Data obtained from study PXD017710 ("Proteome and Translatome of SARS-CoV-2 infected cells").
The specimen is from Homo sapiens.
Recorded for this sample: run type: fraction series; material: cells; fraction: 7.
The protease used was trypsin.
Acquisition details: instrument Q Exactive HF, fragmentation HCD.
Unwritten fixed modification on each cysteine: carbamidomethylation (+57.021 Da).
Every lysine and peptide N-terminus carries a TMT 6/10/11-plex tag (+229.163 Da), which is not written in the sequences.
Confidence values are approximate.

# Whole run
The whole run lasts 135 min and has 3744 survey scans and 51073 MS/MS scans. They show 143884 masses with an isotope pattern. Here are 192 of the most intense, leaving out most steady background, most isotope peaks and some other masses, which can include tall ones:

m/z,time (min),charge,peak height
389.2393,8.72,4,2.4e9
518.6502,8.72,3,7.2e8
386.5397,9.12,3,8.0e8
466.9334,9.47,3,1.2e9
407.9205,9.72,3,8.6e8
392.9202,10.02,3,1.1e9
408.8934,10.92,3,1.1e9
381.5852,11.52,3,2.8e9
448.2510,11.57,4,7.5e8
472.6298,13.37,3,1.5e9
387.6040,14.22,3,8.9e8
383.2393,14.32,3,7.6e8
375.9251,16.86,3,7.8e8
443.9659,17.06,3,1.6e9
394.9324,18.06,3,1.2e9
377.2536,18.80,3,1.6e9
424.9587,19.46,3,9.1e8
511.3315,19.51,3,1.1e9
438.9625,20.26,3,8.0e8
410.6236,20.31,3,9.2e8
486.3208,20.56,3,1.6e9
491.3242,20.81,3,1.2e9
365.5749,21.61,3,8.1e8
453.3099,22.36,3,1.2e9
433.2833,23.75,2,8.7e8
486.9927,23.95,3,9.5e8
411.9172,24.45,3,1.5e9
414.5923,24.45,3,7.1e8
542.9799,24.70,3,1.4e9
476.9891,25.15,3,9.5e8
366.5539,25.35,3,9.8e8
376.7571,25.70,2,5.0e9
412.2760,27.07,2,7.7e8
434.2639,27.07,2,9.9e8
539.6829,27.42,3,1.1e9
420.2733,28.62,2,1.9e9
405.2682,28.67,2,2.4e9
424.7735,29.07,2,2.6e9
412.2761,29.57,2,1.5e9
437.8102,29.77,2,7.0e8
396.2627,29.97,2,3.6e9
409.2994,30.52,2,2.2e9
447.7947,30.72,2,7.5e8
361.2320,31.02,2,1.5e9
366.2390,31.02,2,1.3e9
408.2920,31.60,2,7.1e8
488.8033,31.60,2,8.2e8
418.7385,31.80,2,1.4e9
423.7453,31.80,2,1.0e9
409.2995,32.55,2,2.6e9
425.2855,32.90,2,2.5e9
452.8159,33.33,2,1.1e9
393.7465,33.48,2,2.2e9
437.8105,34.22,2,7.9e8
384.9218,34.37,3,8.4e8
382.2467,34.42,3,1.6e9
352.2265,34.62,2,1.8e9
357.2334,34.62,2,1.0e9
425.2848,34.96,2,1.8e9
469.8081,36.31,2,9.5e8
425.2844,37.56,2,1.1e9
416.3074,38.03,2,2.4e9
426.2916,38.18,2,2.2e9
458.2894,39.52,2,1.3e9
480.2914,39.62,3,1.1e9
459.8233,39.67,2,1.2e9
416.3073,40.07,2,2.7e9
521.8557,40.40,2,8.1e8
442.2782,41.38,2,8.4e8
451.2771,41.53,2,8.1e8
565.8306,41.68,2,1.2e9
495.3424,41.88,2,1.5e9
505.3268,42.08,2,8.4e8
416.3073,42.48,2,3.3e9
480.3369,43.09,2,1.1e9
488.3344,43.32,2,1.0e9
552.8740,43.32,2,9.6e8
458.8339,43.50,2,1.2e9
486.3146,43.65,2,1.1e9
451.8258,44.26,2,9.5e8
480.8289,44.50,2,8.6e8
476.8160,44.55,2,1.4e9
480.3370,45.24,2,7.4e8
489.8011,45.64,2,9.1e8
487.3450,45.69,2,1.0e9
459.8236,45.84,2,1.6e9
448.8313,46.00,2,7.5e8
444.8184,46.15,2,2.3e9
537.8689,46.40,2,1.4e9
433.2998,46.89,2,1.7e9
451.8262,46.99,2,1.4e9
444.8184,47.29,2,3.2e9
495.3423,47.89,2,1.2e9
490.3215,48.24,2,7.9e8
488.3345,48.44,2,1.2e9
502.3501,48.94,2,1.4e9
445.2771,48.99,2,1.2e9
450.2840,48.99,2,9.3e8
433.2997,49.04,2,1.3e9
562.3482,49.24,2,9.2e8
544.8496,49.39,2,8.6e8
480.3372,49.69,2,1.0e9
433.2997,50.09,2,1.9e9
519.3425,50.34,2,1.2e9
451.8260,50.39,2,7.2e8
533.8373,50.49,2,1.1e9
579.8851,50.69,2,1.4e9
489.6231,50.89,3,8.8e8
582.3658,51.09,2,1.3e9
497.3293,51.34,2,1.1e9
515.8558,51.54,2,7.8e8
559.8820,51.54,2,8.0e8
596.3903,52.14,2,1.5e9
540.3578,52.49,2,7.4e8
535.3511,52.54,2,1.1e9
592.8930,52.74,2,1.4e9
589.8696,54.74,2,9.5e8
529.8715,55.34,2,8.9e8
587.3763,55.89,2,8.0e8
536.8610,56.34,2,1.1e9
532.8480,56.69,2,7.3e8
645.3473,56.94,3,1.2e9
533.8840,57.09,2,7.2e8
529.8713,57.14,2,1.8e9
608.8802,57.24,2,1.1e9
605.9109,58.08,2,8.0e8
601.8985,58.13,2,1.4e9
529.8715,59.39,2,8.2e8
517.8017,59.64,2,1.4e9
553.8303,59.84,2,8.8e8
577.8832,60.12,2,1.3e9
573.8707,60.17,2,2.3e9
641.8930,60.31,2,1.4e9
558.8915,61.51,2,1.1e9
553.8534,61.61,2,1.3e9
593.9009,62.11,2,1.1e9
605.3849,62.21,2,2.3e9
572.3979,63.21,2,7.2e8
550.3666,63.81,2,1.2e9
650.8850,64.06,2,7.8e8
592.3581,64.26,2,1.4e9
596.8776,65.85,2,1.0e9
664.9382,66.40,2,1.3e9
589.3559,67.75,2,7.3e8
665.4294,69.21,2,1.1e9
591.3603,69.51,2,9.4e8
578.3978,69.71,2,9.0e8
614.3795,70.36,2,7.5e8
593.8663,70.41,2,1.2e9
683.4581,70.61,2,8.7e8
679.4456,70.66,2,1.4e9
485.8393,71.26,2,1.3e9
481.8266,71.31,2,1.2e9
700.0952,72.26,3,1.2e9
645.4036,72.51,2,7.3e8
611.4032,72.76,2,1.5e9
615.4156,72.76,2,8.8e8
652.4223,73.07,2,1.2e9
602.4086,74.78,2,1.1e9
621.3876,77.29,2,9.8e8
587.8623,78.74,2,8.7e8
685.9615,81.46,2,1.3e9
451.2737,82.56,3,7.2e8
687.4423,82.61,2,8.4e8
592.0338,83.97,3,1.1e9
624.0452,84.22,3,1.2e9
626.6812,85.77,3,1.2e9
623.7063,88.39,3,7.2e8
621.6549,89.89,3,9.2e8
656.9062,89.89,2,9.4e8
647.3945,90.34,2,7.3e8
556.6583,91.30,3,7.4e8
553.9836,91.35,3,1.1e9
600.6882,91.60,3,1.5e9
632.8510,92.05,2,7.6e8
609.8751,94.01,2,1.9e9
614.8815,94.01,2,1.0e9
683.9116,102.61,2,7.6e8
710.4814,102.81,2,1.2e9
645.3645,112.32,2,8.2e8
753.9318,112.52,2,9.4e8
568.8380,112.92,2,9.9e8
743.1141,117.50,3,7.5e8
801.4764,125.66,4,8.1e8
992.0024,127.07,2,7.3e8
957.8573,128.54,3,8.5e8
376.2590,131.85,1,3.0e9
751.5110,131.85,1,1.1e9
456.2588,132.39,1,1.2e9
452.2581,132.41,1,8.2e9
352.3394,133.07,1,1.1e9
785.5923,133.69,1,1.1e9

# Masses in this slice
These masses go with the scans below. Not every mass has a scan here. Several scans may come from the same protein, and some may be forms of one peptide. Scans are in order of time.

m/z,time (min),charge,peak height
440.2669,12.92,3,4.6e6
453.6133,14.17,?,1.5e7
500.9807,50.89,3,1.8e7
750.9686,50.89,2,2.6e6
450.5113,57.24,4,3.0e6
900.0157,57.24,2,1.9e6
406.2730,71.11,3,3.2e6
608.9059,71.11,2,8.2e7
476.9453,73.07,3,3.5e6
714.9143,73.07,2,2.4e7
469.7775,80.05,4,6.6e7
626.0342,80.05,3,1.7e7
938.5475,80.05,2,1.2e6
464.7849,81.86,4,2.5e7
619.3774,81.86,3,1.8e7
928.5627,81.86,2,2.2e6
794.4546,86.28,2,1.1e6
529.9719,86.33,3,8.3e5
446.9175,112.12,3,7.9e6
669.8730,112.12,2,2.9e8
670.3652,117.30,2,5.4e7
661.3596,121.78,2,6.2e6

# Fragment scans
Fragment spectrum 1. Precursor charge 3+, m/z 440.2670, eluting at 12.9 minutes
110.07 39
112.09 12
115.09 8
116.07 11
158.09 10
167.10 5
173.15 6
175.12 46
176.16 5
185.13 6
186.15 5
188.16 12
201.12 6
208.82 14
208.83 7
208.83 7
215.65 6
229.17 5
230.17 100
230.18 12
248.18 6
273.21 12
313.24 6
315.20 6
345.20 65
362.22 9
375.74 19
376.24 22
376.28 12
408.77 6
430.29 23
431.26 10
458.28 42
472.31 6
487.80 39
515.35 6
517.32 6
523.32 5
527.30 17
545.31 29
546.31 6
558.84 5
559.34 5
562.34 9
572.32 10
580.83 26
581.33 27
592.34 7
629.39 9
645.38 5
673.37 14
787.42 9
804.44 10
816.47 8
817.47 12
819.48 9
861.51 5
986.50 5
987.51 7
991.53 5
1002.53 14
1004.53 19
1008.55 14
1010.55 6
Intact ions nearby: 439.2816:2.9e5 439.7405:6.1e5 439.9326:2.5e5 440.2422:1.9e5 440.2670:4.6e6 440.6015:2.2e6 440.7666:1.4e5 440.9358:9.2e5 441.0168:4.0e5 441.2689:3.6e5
Match: DISQNKR
Probability correct: 0.99
Alternatives: nothing close
Peak labels:
112.09: imm R-NH3
158.09: y1-NH3+
175.12: y1+
230.17: tag ion
315.20: y3-NH3++
345.20: b1+
430.29: a2+
431.26: y5++
458.28: b2+
487.80: y6++
515.35: y2-NH3+
517.32: a3+
527.30: b3-H2O+
545.31: b3+
629.39: y3-NH3+
645.38: a4+
673.37: b4+
787.42: b5+
861.51: y5+

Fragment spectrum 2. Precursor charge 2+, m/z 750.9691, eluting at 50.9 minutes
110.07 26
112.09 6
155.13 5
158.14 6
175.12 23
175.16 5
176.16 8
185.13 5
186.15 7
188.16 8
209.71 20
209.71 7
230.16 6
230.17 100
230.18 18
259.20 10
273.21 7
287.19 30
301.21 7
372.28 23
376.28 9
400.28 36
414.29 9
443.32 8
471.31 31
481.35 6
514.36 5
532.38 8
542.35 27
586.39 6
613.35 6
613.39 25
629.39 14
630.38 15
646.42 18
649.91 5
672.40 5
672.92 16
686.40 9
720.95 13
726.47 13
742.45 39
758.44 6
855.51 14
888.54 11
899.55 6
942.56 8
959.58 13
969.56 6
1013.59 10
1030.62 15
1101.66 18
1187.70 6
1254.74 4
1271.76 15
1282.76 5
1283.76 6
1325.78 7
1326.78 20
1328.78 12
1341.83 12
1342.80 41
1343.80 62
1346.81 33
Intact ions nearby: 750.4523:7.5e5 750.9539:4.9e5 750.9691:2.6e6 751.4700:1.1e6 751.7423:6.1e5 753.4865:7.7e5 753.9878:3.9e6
Match: GLAAALENKR
Probability correct: 0.99
Alternatives: nothing close
Peak labels:
112.09: imm R-NH3
175.12: y1+
185.13: LA internal
230.17: tag ion
259.20: a1+
287.19: b1+
372.28: a2+
400.28: b2+
443.32: a3+
471.31: b3+
514.36: a4+
532.38: y2+
542.35: b4+
613.39: b5+
629.39: y3-NH3+
646.42: y3+
726.47: b6+
742.45: precursor-NH3++
758.44: y4-NH3+
855.51: b7+
888.54: y5+
942.56: y6-NH3+
959.58: y6+
969.56: b8+
1013.59: y7-NH3+
1030.62: y7+
1101.66: y8+

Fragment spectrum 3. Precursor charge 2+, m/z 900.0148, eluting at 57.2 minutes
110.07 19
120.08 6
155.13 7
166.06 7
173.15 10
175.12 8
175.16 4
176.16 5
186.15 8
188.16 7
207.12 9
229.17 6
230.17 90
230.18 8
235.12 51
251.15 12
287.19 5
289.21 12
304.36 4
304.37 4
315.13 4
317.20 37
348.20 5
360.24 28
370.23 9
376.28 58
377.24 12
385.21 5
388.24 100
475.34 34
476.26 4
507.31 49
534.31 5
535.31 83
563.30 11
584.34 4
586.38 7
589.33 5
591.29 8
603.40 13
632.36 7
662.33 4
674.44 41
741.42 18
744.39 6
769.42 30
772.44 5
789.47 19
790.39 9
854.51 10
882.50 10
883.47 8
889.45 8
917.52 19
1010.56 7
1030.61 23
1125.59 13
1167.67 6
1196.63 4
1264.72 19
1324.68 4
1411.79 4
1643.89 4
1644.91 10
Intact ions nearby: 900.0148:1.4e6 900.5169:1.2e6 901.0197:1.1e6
Match: SAFPHLQDAQVK
Probability correct: 0.99
Alternatives: nothing close
Peak labels:
110.07: imm H
120.08: imm F
207.12: PH-CO internal
230.17: tag ion
235.12: PH internal
251.15: HL internal
289.21: a1+
315.13: QDA internal
317.20: b1+
348.20: PHL internal
360.24: a2+
370.23: b2-H2O+
376.28: y1+
388.24: b2+
475.34: y2+
476.26: PHLQ internal
507.31: a3+
535.31: b3+
563.30: b8++
584.34: y8++
586.38: y3-NH3+
591.29: PHLQD internal
603.40: y3+
632.36: b4+
662.33: PHLQDA internal
674.44: y4+
741.42: a5+
769.42: b5+
772.44: y5-NH3+
789.47: y5+
854.51: a6+
882.50: b6+
917.52: y6+
1010.56: b7+
1030.61: y7+
1125.59: b8+
1167.67: y8+
1196.63: b9+
1264.72: y9+
1324.68: b10+
1411.79: y10+

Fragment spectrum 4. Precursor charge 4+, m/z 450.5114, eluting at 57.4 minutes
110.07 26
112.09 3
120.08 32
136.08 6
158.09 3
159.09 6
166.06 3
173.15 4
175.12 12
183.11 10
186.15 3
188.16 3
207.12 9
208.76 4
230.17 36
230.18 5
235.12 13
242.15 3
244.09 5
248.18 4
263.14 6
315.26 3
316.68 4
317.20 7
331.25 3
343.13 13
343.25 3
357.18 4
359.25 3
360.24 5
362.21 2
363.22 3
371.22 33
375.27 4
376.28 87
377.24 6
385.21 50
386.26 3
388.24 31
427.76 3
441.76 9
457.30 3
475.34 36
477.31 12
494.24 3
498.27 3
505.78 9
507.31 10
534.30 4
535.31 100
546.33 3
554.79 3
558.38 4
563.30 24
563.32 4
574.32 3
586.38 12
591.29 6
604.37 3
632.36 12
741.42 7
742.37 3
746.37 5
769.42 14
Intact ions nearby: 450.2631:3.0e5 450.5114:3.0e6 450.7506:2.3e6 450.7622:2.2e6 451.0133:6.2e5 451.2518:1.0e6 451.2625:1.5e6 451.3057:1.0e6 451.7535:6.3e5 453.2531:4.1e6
Same neutral mass as scan 3, at another charge and at about the same time. Recurring here: that scan's b1+, b2+, b3+, b4+, b5+, b8++, y1+ and y2+.
Match: SAFPHLQDAQVK
Probability correct: 0.99
Alternatives: nothing close
Peak labels:
110.07: imm H
120.08: imm F
207.12: PH-CO internal
230.17: tag ion
235.12: PH internal
242.15: LQ internal
244.09: QD internal
317.20: b1+
357.18: LQD internal
359.25: y1-NH3+
360.24: a2+
376.28: y1+
385.21: b5++
388.24: b2+
441.76: b6++
475.34: y2+
494.24: HLQD internal
505.78: b7++
507.31: a3+
535.31: b3+
554.79: b8-NH3++
563.30: b8++
586.38: y3-NH3+
591.29: PHLQD internal
604.37: a4+
632.36: b4+
741.42: a5+
769.42: b5+

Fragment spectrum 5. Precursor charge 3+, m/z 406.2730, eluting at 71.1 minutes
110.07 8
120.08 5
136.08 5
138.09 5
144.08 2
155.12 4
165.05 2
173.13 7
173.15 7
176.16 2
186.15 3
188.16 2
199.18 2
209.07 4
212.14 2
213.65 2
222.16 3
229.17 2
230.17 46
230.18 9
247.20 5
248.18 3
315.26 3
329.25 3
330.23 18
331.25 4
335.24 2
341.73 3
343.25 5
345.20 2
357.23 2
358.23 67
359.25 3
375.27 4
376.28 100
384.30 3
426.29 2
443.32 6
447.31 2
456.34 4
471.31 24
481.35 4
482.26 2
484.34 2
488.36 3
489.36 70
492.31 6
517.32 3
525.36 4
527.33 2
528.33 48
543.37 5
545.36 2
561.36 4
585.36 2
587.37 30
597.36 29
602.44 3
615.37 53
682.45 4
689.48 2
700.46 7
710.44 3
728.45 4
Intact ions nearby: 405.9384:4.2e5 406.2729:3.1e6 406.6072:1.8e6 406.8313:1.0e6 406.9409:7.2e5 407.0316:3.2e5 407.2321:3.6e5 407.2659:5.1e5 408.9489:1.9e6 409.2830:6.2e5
Match: QLGSILK
Probability correct: 0.99
Alternatives: nothing close
Peak labels:
230.17: tag ion
330.23: a1+
358.23: b1+
359.25: y1-NH3+
376.28: y1+
443.32: a2+
471.31: b2+
489.36: y2+
528.33: b3+
587.37: a4+
597.36: b4-H2O+
602.44: y3+
615.37: b4+
689.48: y4+
700.46: a5+
710.44: b5-H2O+
728.45: b5+

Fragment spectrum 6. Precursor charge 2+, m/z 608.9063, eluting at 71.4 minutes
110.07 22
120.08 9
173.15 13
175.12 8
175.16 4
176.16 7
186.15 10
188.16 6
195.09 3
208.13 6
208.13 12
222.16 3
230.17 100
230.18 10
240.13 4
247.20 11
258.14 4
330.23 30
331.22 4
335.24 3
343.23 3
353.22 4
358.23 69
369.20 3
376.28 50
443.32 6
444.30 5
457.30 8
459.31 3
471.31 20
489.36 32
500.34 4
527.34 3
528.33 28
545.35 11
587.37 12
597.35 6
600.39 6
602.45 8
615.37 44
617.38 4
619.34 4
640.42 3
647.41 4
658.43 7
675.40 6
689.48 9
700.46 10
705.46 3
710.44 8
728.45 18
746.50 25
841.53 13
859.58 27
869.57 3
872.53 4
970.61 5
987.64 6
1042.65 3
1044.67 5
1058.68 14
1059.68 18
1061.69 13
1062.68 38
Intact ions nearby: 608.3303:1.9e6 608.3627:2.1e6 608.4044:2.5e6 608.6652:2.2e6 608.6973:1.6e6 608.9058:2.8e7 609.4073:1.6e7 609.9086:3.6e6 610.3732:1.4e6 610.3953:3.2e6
Same neutral mass as scan 5, at another charge and at about the same time. The peaks in common include that scan's b2+, b3+, b4+, b5+, y1+, y2+, y3+ and y4+.
Match: QLGSILK
Probability correct: 0.99
Alternatives: nothing close
Peak labels:
230.17: tag ion
240.13: LGS-H2O internal
258.14: LGS internal
330.23: a1+
358.23: b1+
376.28: y1+
443.32: a2+
471.31: b2+
489.36: y2+
500.34: a3+
528.33: b3+
587.37: a4+
597.35: b4-H2O+
600.39: precursor-NH3++
602.45: y3+
615.37: b4+
689.48: y4+
700.46: a5+
710.44: b5-H2O+
728.45: b5+
746.50: y5+
841.53: b6+
859.58: y6+

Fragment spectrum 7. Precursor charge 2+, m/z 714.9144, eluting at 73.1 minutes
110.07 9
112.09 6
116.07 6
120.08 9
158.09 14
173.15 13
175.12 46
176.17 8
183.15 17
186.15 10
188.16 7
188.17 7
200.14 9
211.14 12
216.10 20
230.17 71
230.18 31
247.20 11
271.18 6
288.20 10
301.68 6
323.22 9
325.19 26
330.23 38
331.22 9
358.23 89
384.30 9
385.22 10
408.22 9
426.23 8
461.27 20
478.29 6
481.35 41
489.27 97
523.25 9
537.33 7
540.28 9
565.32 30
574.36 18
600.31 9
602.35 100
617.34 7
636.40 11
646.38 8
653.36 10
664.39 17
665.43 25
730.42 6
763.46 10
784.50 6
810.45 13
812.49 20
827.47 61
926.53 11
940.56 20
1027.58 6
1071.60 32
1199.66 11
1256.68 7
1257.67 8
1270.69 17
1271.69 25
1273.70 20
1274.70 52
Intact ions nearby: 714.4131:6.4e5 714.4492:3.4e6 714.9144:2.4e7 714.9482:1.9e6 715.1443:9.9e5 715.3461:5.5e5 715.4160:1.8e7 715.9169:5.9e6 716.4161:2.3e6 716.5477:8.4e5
Match: QMLPLNTNIR
Probability correct: 0.99
Alternatives: nothing close
Peak labels:
112.09: imm R-NH3
158.09: y1-NH3+
175.12: y1+
183.15: LP-CO internal
211.14: LP internal
216.10: NT internal
230.17: tag ion
271.18: y2-NH3+
288.20: y2+
325.19: PLN internal
330.23: a1+
358.23: b1+
385.22: y3-NH3+
426.23: PLNT internal
461.27: a2+
489.27: b2+
540.28: PLNTN internal
574.36: a3+
600.31: y5-NH3+
602.35: b3+
617.34: y5+
653.36: PLNTNI internal
730.42: y6+
784.50: a5+
810.45: y7-NH3+
812.49: b5+
827.47: y7+
926.53: b6+
940.56: y8+
1027.58: b7+
1071.60: y9+

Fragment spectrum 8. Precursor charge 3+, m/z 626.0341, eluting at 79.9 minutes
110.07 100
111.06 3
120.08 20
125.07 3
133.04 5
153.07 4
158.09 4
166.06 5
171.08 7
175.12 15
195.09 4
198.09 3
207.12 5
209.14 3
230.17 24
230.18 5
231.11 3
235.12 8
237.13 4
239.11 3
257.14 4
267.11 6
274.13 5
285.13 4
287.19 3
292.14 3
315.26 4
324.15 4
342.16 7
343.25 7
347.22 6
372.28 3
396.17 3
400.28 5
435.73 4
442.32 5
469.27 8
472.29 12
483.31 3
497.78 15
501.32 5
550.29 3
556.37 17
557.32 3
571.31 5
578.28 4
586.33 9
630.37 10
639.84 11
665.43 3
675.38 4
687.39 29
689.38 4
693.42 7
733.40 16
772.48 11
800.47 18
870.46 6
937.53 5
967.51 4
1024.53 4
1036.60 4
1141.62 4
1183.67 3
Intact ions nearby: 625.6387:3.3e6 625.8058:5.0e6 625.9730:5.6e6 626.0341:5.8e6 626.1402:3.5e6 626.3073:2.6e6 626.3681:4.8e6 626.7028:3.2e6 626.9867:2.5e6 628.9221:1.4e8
Match: LVNHFVEEFKR
Probability correct: 0.99
Alternatives: nothing close
Peak labels:
110.07: imm H
120.08: imm F
158.09: y1-NH3+
175.12: y1+
230.17: tag ion
315.26: a1+
343.25: b1+
347.22: b4++
442.32: b2+
469.27: y5++
556.37: b3+
665.43: a4+
693.42: b4+
937.53: y5+
1036.60: y6+
1183.67: y7+
Probably mixed in: GLTEGLHGFHVHEFGDNTAGCTSAGPHFNPLSR (6+, m/z 625.64): b2+ 400.28, y4+ 472.29, b3+ 501.32, y5+ 586.33, b4+ 630.37, b5+ 687.39, y6+ 733.40, b6+ 800.47, y7+ 870.46, y8+ 967.51, y9+ 1024.53, b9+ 1141.62

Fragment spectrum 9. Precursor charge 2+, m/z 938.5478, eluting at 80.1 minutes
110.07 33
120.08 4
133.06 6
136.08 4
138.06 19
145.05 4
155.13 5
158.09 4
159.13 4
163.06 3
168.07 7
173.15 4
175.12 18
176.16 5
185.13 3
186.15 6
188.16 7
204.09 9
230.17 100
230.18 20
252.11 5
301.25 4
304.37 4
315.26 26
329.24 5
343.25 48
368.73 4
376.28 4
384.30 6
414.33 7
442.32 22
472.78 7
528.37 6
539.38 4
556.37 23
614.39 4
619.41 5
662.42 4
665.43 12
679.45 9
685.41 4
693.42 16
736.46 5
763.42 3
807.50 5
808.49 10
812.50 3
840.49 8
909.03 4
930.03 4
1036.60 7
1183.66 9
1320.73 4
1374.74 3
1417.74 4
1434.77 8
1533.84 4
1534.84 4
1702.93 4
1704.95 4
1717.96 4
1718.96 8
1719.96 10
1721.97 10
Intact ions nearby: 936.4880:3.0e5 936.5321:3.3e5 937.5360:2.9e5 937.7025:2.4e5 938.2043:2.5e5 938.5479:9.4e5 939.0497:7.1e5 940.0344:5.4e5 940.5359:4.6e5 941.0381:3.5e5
Same neutral mass as scan 8, at another charge and at about the same time. Shared peaks include that scan's b1+, b2+, b3+, b4+, y1+, y6+ and y7+.
Match: LVNHFVEEFKR
Probability correct: 0.99
Alternatives: nothing close
Peak labels:
110.07: imm H
120.08: imm F
158.09: y1-NH3+
175.12: y1+
230.17: tag ion
252.11: NH internal
315.26: a1+
343.25: b1+
414.33: a2+
442.32: b2+
528.37: a3+
556.37: b3+
662.42: y3-NH3+
665.43: a4+
679.45: y3+
693.42: b4+
763.42: EEFK internal
808.49: y4+
812.50: a5+
840.49: b5+
930.03: precursor-NH3++
1036.60: y6+
1183.66: y7+
1320.73: y8+
1417.74: y9-NH3+
1434.77: y9+
1533.84: y10+
1534.84: y10+ M+1

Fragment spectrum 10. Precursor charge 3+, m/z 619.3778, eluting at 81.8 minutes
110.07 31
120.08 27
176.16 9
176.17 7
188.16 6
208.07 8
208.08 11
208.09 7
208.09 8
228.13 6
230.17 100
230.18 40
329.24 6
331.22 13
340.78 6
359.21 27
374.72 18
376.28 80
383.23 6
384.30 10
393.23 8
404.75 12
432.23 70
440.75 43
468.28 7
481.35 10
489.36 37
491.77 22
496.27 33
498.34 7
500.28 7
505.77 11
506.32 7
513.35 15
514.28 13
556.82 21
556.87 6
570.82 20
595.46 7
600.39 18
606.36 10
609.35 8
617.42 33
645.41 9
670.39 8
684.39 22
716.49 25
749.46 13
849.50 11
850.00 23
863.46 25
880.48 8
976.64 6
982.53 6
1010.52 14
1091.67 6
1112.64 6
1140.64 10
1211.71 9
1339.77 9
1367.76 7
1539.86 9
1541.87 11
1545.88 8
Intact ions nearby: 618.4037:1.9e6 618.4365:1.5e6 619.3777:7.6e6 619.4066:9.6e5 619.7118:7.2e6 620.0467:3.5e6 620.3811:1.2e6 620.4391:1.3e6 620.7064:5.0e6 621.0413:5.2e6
Match: EHLRDFLVQIK
Probability correct: 0.99
Alternatives: nothing close
Peak labels:
110.07: imm H
120.08: imm F
228.13: VQ internal
230.17: tag ion
331.22: a1+
359.21: b1+
374.72: b4-NH3++
376.28: y1+
383.23: b4++
432.23: b5-NH3++
440.75: b5++
468.28: a2+
489.36: y2+
496.27: b2+
505.77: b6-NH3++
514.28: b6++
570.82: b7++
600.39: y3-NH3+
609.35: b3+
617.42: y3+
684.39: b9++
716.49: y4+
749.46: y10++
863.46: b5-NH3+
880.48: b5+
976.64: y6+
1010.52: b6-NH3+
1091.67: y7+
1112.64: a7+
1140.64: b7+
1339.77: a9+
1367.76: b9+

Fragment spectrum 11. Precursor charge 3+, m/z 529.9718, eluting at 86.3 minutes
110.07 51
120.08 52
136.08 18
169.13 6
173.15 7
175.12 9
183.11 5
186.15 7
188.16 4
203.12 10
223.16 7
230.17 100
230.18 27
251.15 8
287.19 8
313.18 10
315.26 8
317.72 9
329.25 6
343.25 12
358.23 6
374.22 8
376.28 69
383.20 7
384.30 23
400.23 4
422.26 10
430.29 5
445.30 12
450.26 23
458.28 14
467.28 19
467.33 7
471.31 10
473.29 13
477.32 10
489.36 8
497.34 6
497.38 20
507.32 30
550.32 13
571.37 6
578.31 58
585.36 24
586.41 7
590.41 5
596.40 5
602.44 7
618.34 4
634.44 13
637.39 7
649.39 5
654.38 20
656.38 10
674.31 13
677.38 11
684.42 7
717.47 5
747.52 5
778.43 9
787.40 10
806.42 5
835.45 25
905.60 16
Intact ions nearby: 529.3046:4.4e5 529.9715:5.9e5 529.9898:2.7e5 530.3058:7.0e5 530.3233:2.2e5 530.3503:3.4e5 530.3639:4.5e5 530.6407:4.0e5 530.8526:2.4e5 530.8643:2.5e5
Match: GYQVTGVFMK
Probability correct: 0.99
Alternatives: nothing close
Peak labels:
120.08: imm F
136.08: imm Y
230.17: tag ion
287.19: b1+
376.28: y1+
422.26: a2+
450.26: b2+
507.32: y2+
550.32: a3+
578.31: b3+
649.39: a4+
654.38: y3+
677.38: b4+
778.43: b5+
835.45: b6+

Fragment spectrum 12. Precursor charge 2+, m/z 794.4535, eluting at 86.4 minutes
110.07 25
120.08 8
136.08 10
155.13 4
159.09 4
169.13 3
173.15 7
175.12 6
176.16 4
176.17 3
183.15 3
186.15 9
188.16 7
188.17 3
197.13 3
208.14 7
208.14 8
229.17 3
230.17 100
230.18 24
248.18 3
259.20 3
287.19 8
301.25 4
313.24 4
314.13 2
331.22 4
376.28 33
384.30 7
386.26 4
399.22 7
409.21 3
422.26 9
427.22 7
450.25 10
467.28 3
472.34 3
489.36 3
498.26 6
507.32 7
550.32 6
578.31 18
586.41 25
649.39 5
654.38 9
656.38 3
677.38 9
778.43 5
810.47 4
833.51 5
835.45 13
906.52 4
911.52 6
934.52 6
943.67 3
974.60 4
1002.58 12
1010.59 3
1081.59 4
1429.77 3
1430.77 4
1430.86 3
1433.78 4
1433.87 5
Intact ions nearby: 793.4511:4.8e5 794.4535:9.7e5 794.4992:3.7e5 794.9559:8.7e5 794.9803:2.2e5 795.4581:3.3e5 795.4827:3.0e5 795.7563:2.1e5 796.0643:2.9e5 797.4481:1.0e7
Same neutral mass as scan 11, in a different charge state and at about the same time. Recurring here: that scan's b2+, b3+, b4+, b5+, b6+, y1+, y2+ and y3+.
Match: GYQVTGVFMK
Probability correct: 0.99
Alternatives: nothing close
Peak labels:
120.08: imm F
136.08: imm Y
230.17: tag ion
259.20: a1+
287.19: b1+
376.28: y1+
422.26: a2+
450.25: b2+
507.32: y2+
550.32: a3+
578.31: b3+
649.39: a4+
654.38: y3+
677.38: b4+
778.43: b5+
810.47: y5+
835.45: b6+
906.52: a7+
911.52: y6+
934.52: b7+
1010.59: y7+
1081.59: b8+

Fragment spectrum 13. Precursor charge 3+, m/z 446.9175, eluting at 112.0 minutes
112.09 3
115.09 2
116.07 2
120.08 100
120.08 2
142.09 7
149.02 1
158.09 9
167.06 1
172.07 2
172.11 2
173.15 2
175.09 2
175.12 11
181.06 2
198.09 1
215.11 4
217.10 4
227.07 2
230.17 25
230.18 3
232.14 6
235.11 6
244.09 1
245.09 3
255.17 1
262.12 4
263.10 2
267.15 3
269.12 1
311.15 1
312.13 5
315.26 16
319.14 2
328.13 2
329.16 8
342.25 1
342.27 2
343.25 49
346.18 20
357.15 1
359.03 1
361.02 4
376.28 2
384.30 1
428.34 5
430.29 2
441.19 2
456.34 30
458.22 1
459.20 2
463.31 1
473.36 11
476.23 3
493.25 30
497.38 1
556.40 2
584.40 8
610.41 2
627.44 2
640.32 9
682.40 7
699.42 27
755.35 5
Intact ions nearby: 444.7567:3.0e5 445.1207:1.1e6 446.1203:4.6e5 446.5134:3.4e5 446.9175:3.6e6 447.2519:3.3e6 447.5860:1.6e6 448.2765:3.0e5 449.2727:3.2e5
Match: LLQDFFNGR
Probability correct: 0.99
Alternatives: nothing close
Peak labels:
112.09: imm R-NH3
120.08: imm F
158.09: y1-NH3+
172.07: NG internal
175.12: y1+
215.11: y2-NH3+
230.17: tag ion
232.14: y2+
235.11: DF-CO internal
244.09: QD internal
262.12: FN internal
263.10: DF internal
315.26: a1+
319.14: FNG internal
329.16: y3-NH3+
343.25: b1+
346.18: y3+
428.34: a2+
456.34: b2+
476.23: y4-NH3+
493.25: y4+
556.40: a3+
584.40: b3+
640.32: y5+
682.40: b4-NH3+
699.42: b4+
755.35: y6+

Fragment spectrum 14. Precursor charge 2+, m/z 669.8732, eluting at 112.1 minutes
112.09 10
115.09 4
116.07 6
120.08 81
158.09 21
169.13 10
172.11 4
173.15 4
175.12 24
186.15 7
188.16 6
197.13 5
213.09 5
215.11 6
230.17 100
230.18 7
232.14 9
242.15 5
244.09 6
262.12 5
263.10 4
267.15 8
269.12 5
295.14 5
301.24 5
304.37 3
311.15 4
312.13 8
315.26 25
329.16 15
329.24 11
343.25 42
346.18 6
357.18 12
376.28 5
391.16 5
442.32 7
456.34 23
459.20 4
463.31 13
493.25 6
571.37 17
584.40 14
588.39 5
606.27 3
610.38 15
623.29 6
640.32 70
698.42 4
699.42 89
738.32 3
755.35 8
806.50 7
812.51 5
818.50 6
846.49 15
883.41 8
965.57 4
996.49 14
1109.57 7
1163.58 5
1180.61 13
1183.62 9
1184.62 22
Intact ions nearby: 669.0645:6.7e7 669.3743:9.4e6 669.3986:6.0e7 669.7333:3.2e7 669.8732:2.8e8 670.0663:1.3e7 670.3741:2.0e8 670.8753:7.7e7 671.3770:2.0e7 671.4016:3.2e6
Same neutral mass as scan 13, at another charge and at about the same time. Shared peaks include scan 13's b3+, b4+, y1+, y2+, y3+, y4+, y5+ and y6+.
Match: LLQDFFNGR
Probability correct: 0.99
Alternatives: nothing close
Peak labels:
112.09: imm R-NH3
120.08: imm F
158.09: y1-NH3+
175.12: y1+
215.11: y2-NH3+
230.17: tag ion
232.14: y2+
242.15: LQ internal
244.09: QD internal
262.12: FN internal
263.10: DF internal
267.15: FF-CO internal
295.14: FF internal
315.26: a1+
329.16: y3-NH3+
343.25: b1+
346.18: y3+
357.18: LQD internal
391.16: QDF internal
456.34: b2+
493.25: y4+
584.40: b3+
623.29: y5-NH3+
640.32: y5+
699.42: b4+
738.32: y6-NH3+
755.35: y6+
818.50: a5+
846.49: b5+
883.41: y7+
996.49: y8+
Probably mixed in: VLEQLTGQTPVFSK (3+, m/z 669.06): y1+ 376.28, b2+ 442.32, y2+ 463.31, b3+ 571.37, y3+ 610.38, y5+ 806.50, b5+ 812.51

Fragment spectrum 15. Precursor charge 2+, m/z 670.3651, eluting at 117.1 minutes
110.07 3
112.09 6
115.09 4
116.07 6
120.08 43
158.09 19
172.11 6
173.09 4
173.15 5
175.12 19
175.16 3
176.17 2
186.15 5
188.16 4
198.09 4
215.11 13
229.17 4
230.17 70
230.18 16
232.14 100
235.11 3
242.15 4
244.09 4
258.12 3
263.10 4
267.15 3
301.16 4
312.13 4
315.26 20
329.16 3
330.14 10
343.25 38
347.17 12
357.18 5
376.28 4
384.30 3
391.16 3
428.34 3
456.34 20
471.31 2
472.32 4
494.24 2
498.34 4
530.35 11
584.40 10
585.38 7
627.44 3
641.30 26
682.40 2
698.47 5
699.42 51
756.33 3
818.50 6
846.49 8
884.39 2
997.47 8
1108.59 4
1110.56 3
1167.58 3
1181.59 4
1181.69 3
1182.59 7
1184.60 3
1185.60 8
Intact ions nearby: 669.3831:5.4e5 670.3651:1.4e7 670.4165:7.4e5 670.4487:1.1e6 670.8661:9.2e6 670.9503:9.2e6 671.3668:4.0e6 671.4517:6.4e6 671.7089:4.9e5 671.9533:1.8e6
Compared with scan 14, the neutral mass is about 0.98 Da heavier. Shared peaks include that scan's b1+, b2+, b3+, b4+, b5+, y1+ and y2+. Shifted by that mass: that scan's y3+ to 347.17, y4+ to 494.24, y5+ to 641.30, y6+ to 756.33, y7+ to 884.39.
Match: LLQDFFN(+0.98)GR
Probability correct: 0.99
Alternatives: nothing close
Peak labels:
112.09: imm R-NH3
120.08: imm F
158.09: y1-NH3+
175.12: y1+
215.11: y2-NH3+
230.17: tag ion
232.14: y2+
235.11: DF-CO internal
242.15: LQ internal
244.09: QD internal
263.10: DF internal
315.26: a1+
329.16: y3-H2O+
330.14: y3-NH3+
343.25: b1+
347.17: y3+
357.18: LQD internal
391.16: QDF internal
428.34: a2+
456.34: b2+
494.24: y4+
584.40: b3+
641.30: y5+
682.40: b4-NH3+
699.42: b4+
756.33: y6+
818.50: a5+
846.49: b5+
884.39: y7+
997.47: y8+
1108.59: b7+

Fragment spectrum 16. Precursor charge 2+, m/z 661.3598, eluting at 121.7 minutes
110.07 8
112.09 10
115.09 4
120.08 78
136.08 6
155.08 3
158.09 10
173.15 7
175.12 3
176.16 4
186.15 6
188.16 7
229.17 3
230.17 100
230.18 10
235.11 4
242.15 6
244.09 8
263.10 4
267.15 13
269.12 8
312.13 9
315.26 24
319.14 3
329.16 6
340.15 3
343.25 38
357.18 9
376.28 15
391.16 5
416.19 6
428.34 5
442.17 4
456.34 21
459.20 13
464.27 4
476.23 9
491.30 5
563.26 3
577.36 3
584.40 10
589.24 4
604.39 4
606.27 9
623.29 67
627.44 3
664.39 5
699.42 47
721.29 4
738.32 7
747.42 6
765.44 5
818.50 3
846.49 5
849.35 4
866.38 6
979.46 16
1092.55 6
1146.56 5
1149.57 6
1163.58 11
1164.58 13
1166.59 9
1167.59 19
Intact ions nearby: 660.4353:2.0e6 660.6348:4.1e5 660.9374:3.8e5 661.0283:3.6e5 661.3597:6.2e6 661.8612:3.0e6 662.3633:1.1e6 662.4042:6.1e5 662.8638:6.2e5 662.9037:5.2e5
Against scan 13, the neutral mass is about 17.03 Da lighter. Shared peaks include that scan's b1+, b2+, b3+, b4+ and y1+. Moved by the same mass: scan 13's y3+ to 329.16, y4+ to 476.23, y5+ to 623.29, y6+ to 738.32.
Match: LLQDFFN(-17.03)GR
Probability correct: 0.75
Alternatives: nothing close
Peak labels:
112.09: imm R-NH3
120.08: imm F
158.09: y1-NH3+
175.12: y1+
230.17: tag ion
235.11: DF-CO internal
242.15: LQ internal
244.09: QD internal
263.10: DF internal
312.13: y3-NH3+
315.26: a1+
329.16: y3+
343.25: b1+
357.18: LQD internal
391.16: QDF internal
428.34: a2+
456.34: b2+
459.20: y4-NH3+
476.23: y4+
584.40: b3+
606.27: y5-NH3+
623.29: y5+
699.42: b4+
721.29: y6-NH3+
738.32: y6+
818.50: a5+
846.49: b5+
849.35: y7-NH3+
866.38: y7+
979.46: y8+

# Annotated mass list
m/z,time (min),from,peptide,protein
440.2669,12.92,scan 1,DISQNKR,HSPA1A (or a close relative)
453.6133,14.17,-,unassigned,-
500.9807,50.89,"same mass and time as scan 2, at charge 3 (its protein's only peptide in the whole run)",GLAAALENKR,GGT1 (rests on one peptide)
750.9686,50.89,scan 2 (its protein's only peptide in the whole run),GLAAALENKR,GGT1 (rests on one peptide)
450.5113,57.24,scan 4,SAFPHLQDAQVK,XPO1
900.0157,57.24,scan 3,SAFPHLQDAQVK,XPO1
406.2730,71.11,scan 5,QLGSILK,XPO1
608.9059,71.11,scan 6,QLGSILK,XPO1
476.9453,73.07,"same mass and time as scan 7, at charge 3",QMLPLNTNIR,XPO1
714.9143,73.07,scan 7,QMLPLNTNIR,XPO1
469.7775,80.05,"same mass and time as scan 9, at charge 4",LVNHFVEEFKR,HSPA1A
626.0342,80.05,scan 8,LVNHFVEEFKR,HSPA1A
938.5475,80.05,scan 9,LVNHFVEEFKR,HSPA1A
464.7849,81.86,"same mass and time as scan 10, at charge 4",EHLRDFLVQIK,XPO1
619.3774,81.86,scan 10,EHLRDFLVQIK,XPO1
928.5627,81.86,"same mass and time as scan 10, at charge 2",EHLRDFLVQIK,XPO1
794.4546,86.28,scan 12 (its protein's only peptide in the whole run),GYQVTGVFMK,TRMU (rests on one peptide)
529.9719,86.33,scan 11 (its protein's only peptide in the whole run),GYQVTGVFMK,TRMU (rests on one peptide)
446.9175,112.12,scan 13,LLQDFFNGR,HSPA1A
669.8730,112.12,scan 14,LLQDFFNGR,HSPA1A
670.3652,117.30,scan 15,LLQDFFN(+0.98)GR,HSPA1A
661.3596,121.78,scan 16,LLQDFFN(-17.03)GR (uncertain),"HSPA1A, if the peptide is right"

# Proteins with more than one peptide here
- Scans 1, 8, 9, 13, 14 and 15: 3 peptides of Heat shock 70 kDa protein 1A (HSPA1A, P0DMV8). These scans cover residues 237-247, 252-258 and 349-357 of its 641 residues. 1 of the peptides could also come from a close relative. Scan 16 may belong here too.
- Scans 3, 4, 5, 6, 7 and 10: 4 peptides of Exportin-1 (XPO1, O14980). These scans cover residues 296-305, 687-693, 984-995 and 1013-1023 of its 1071 residues.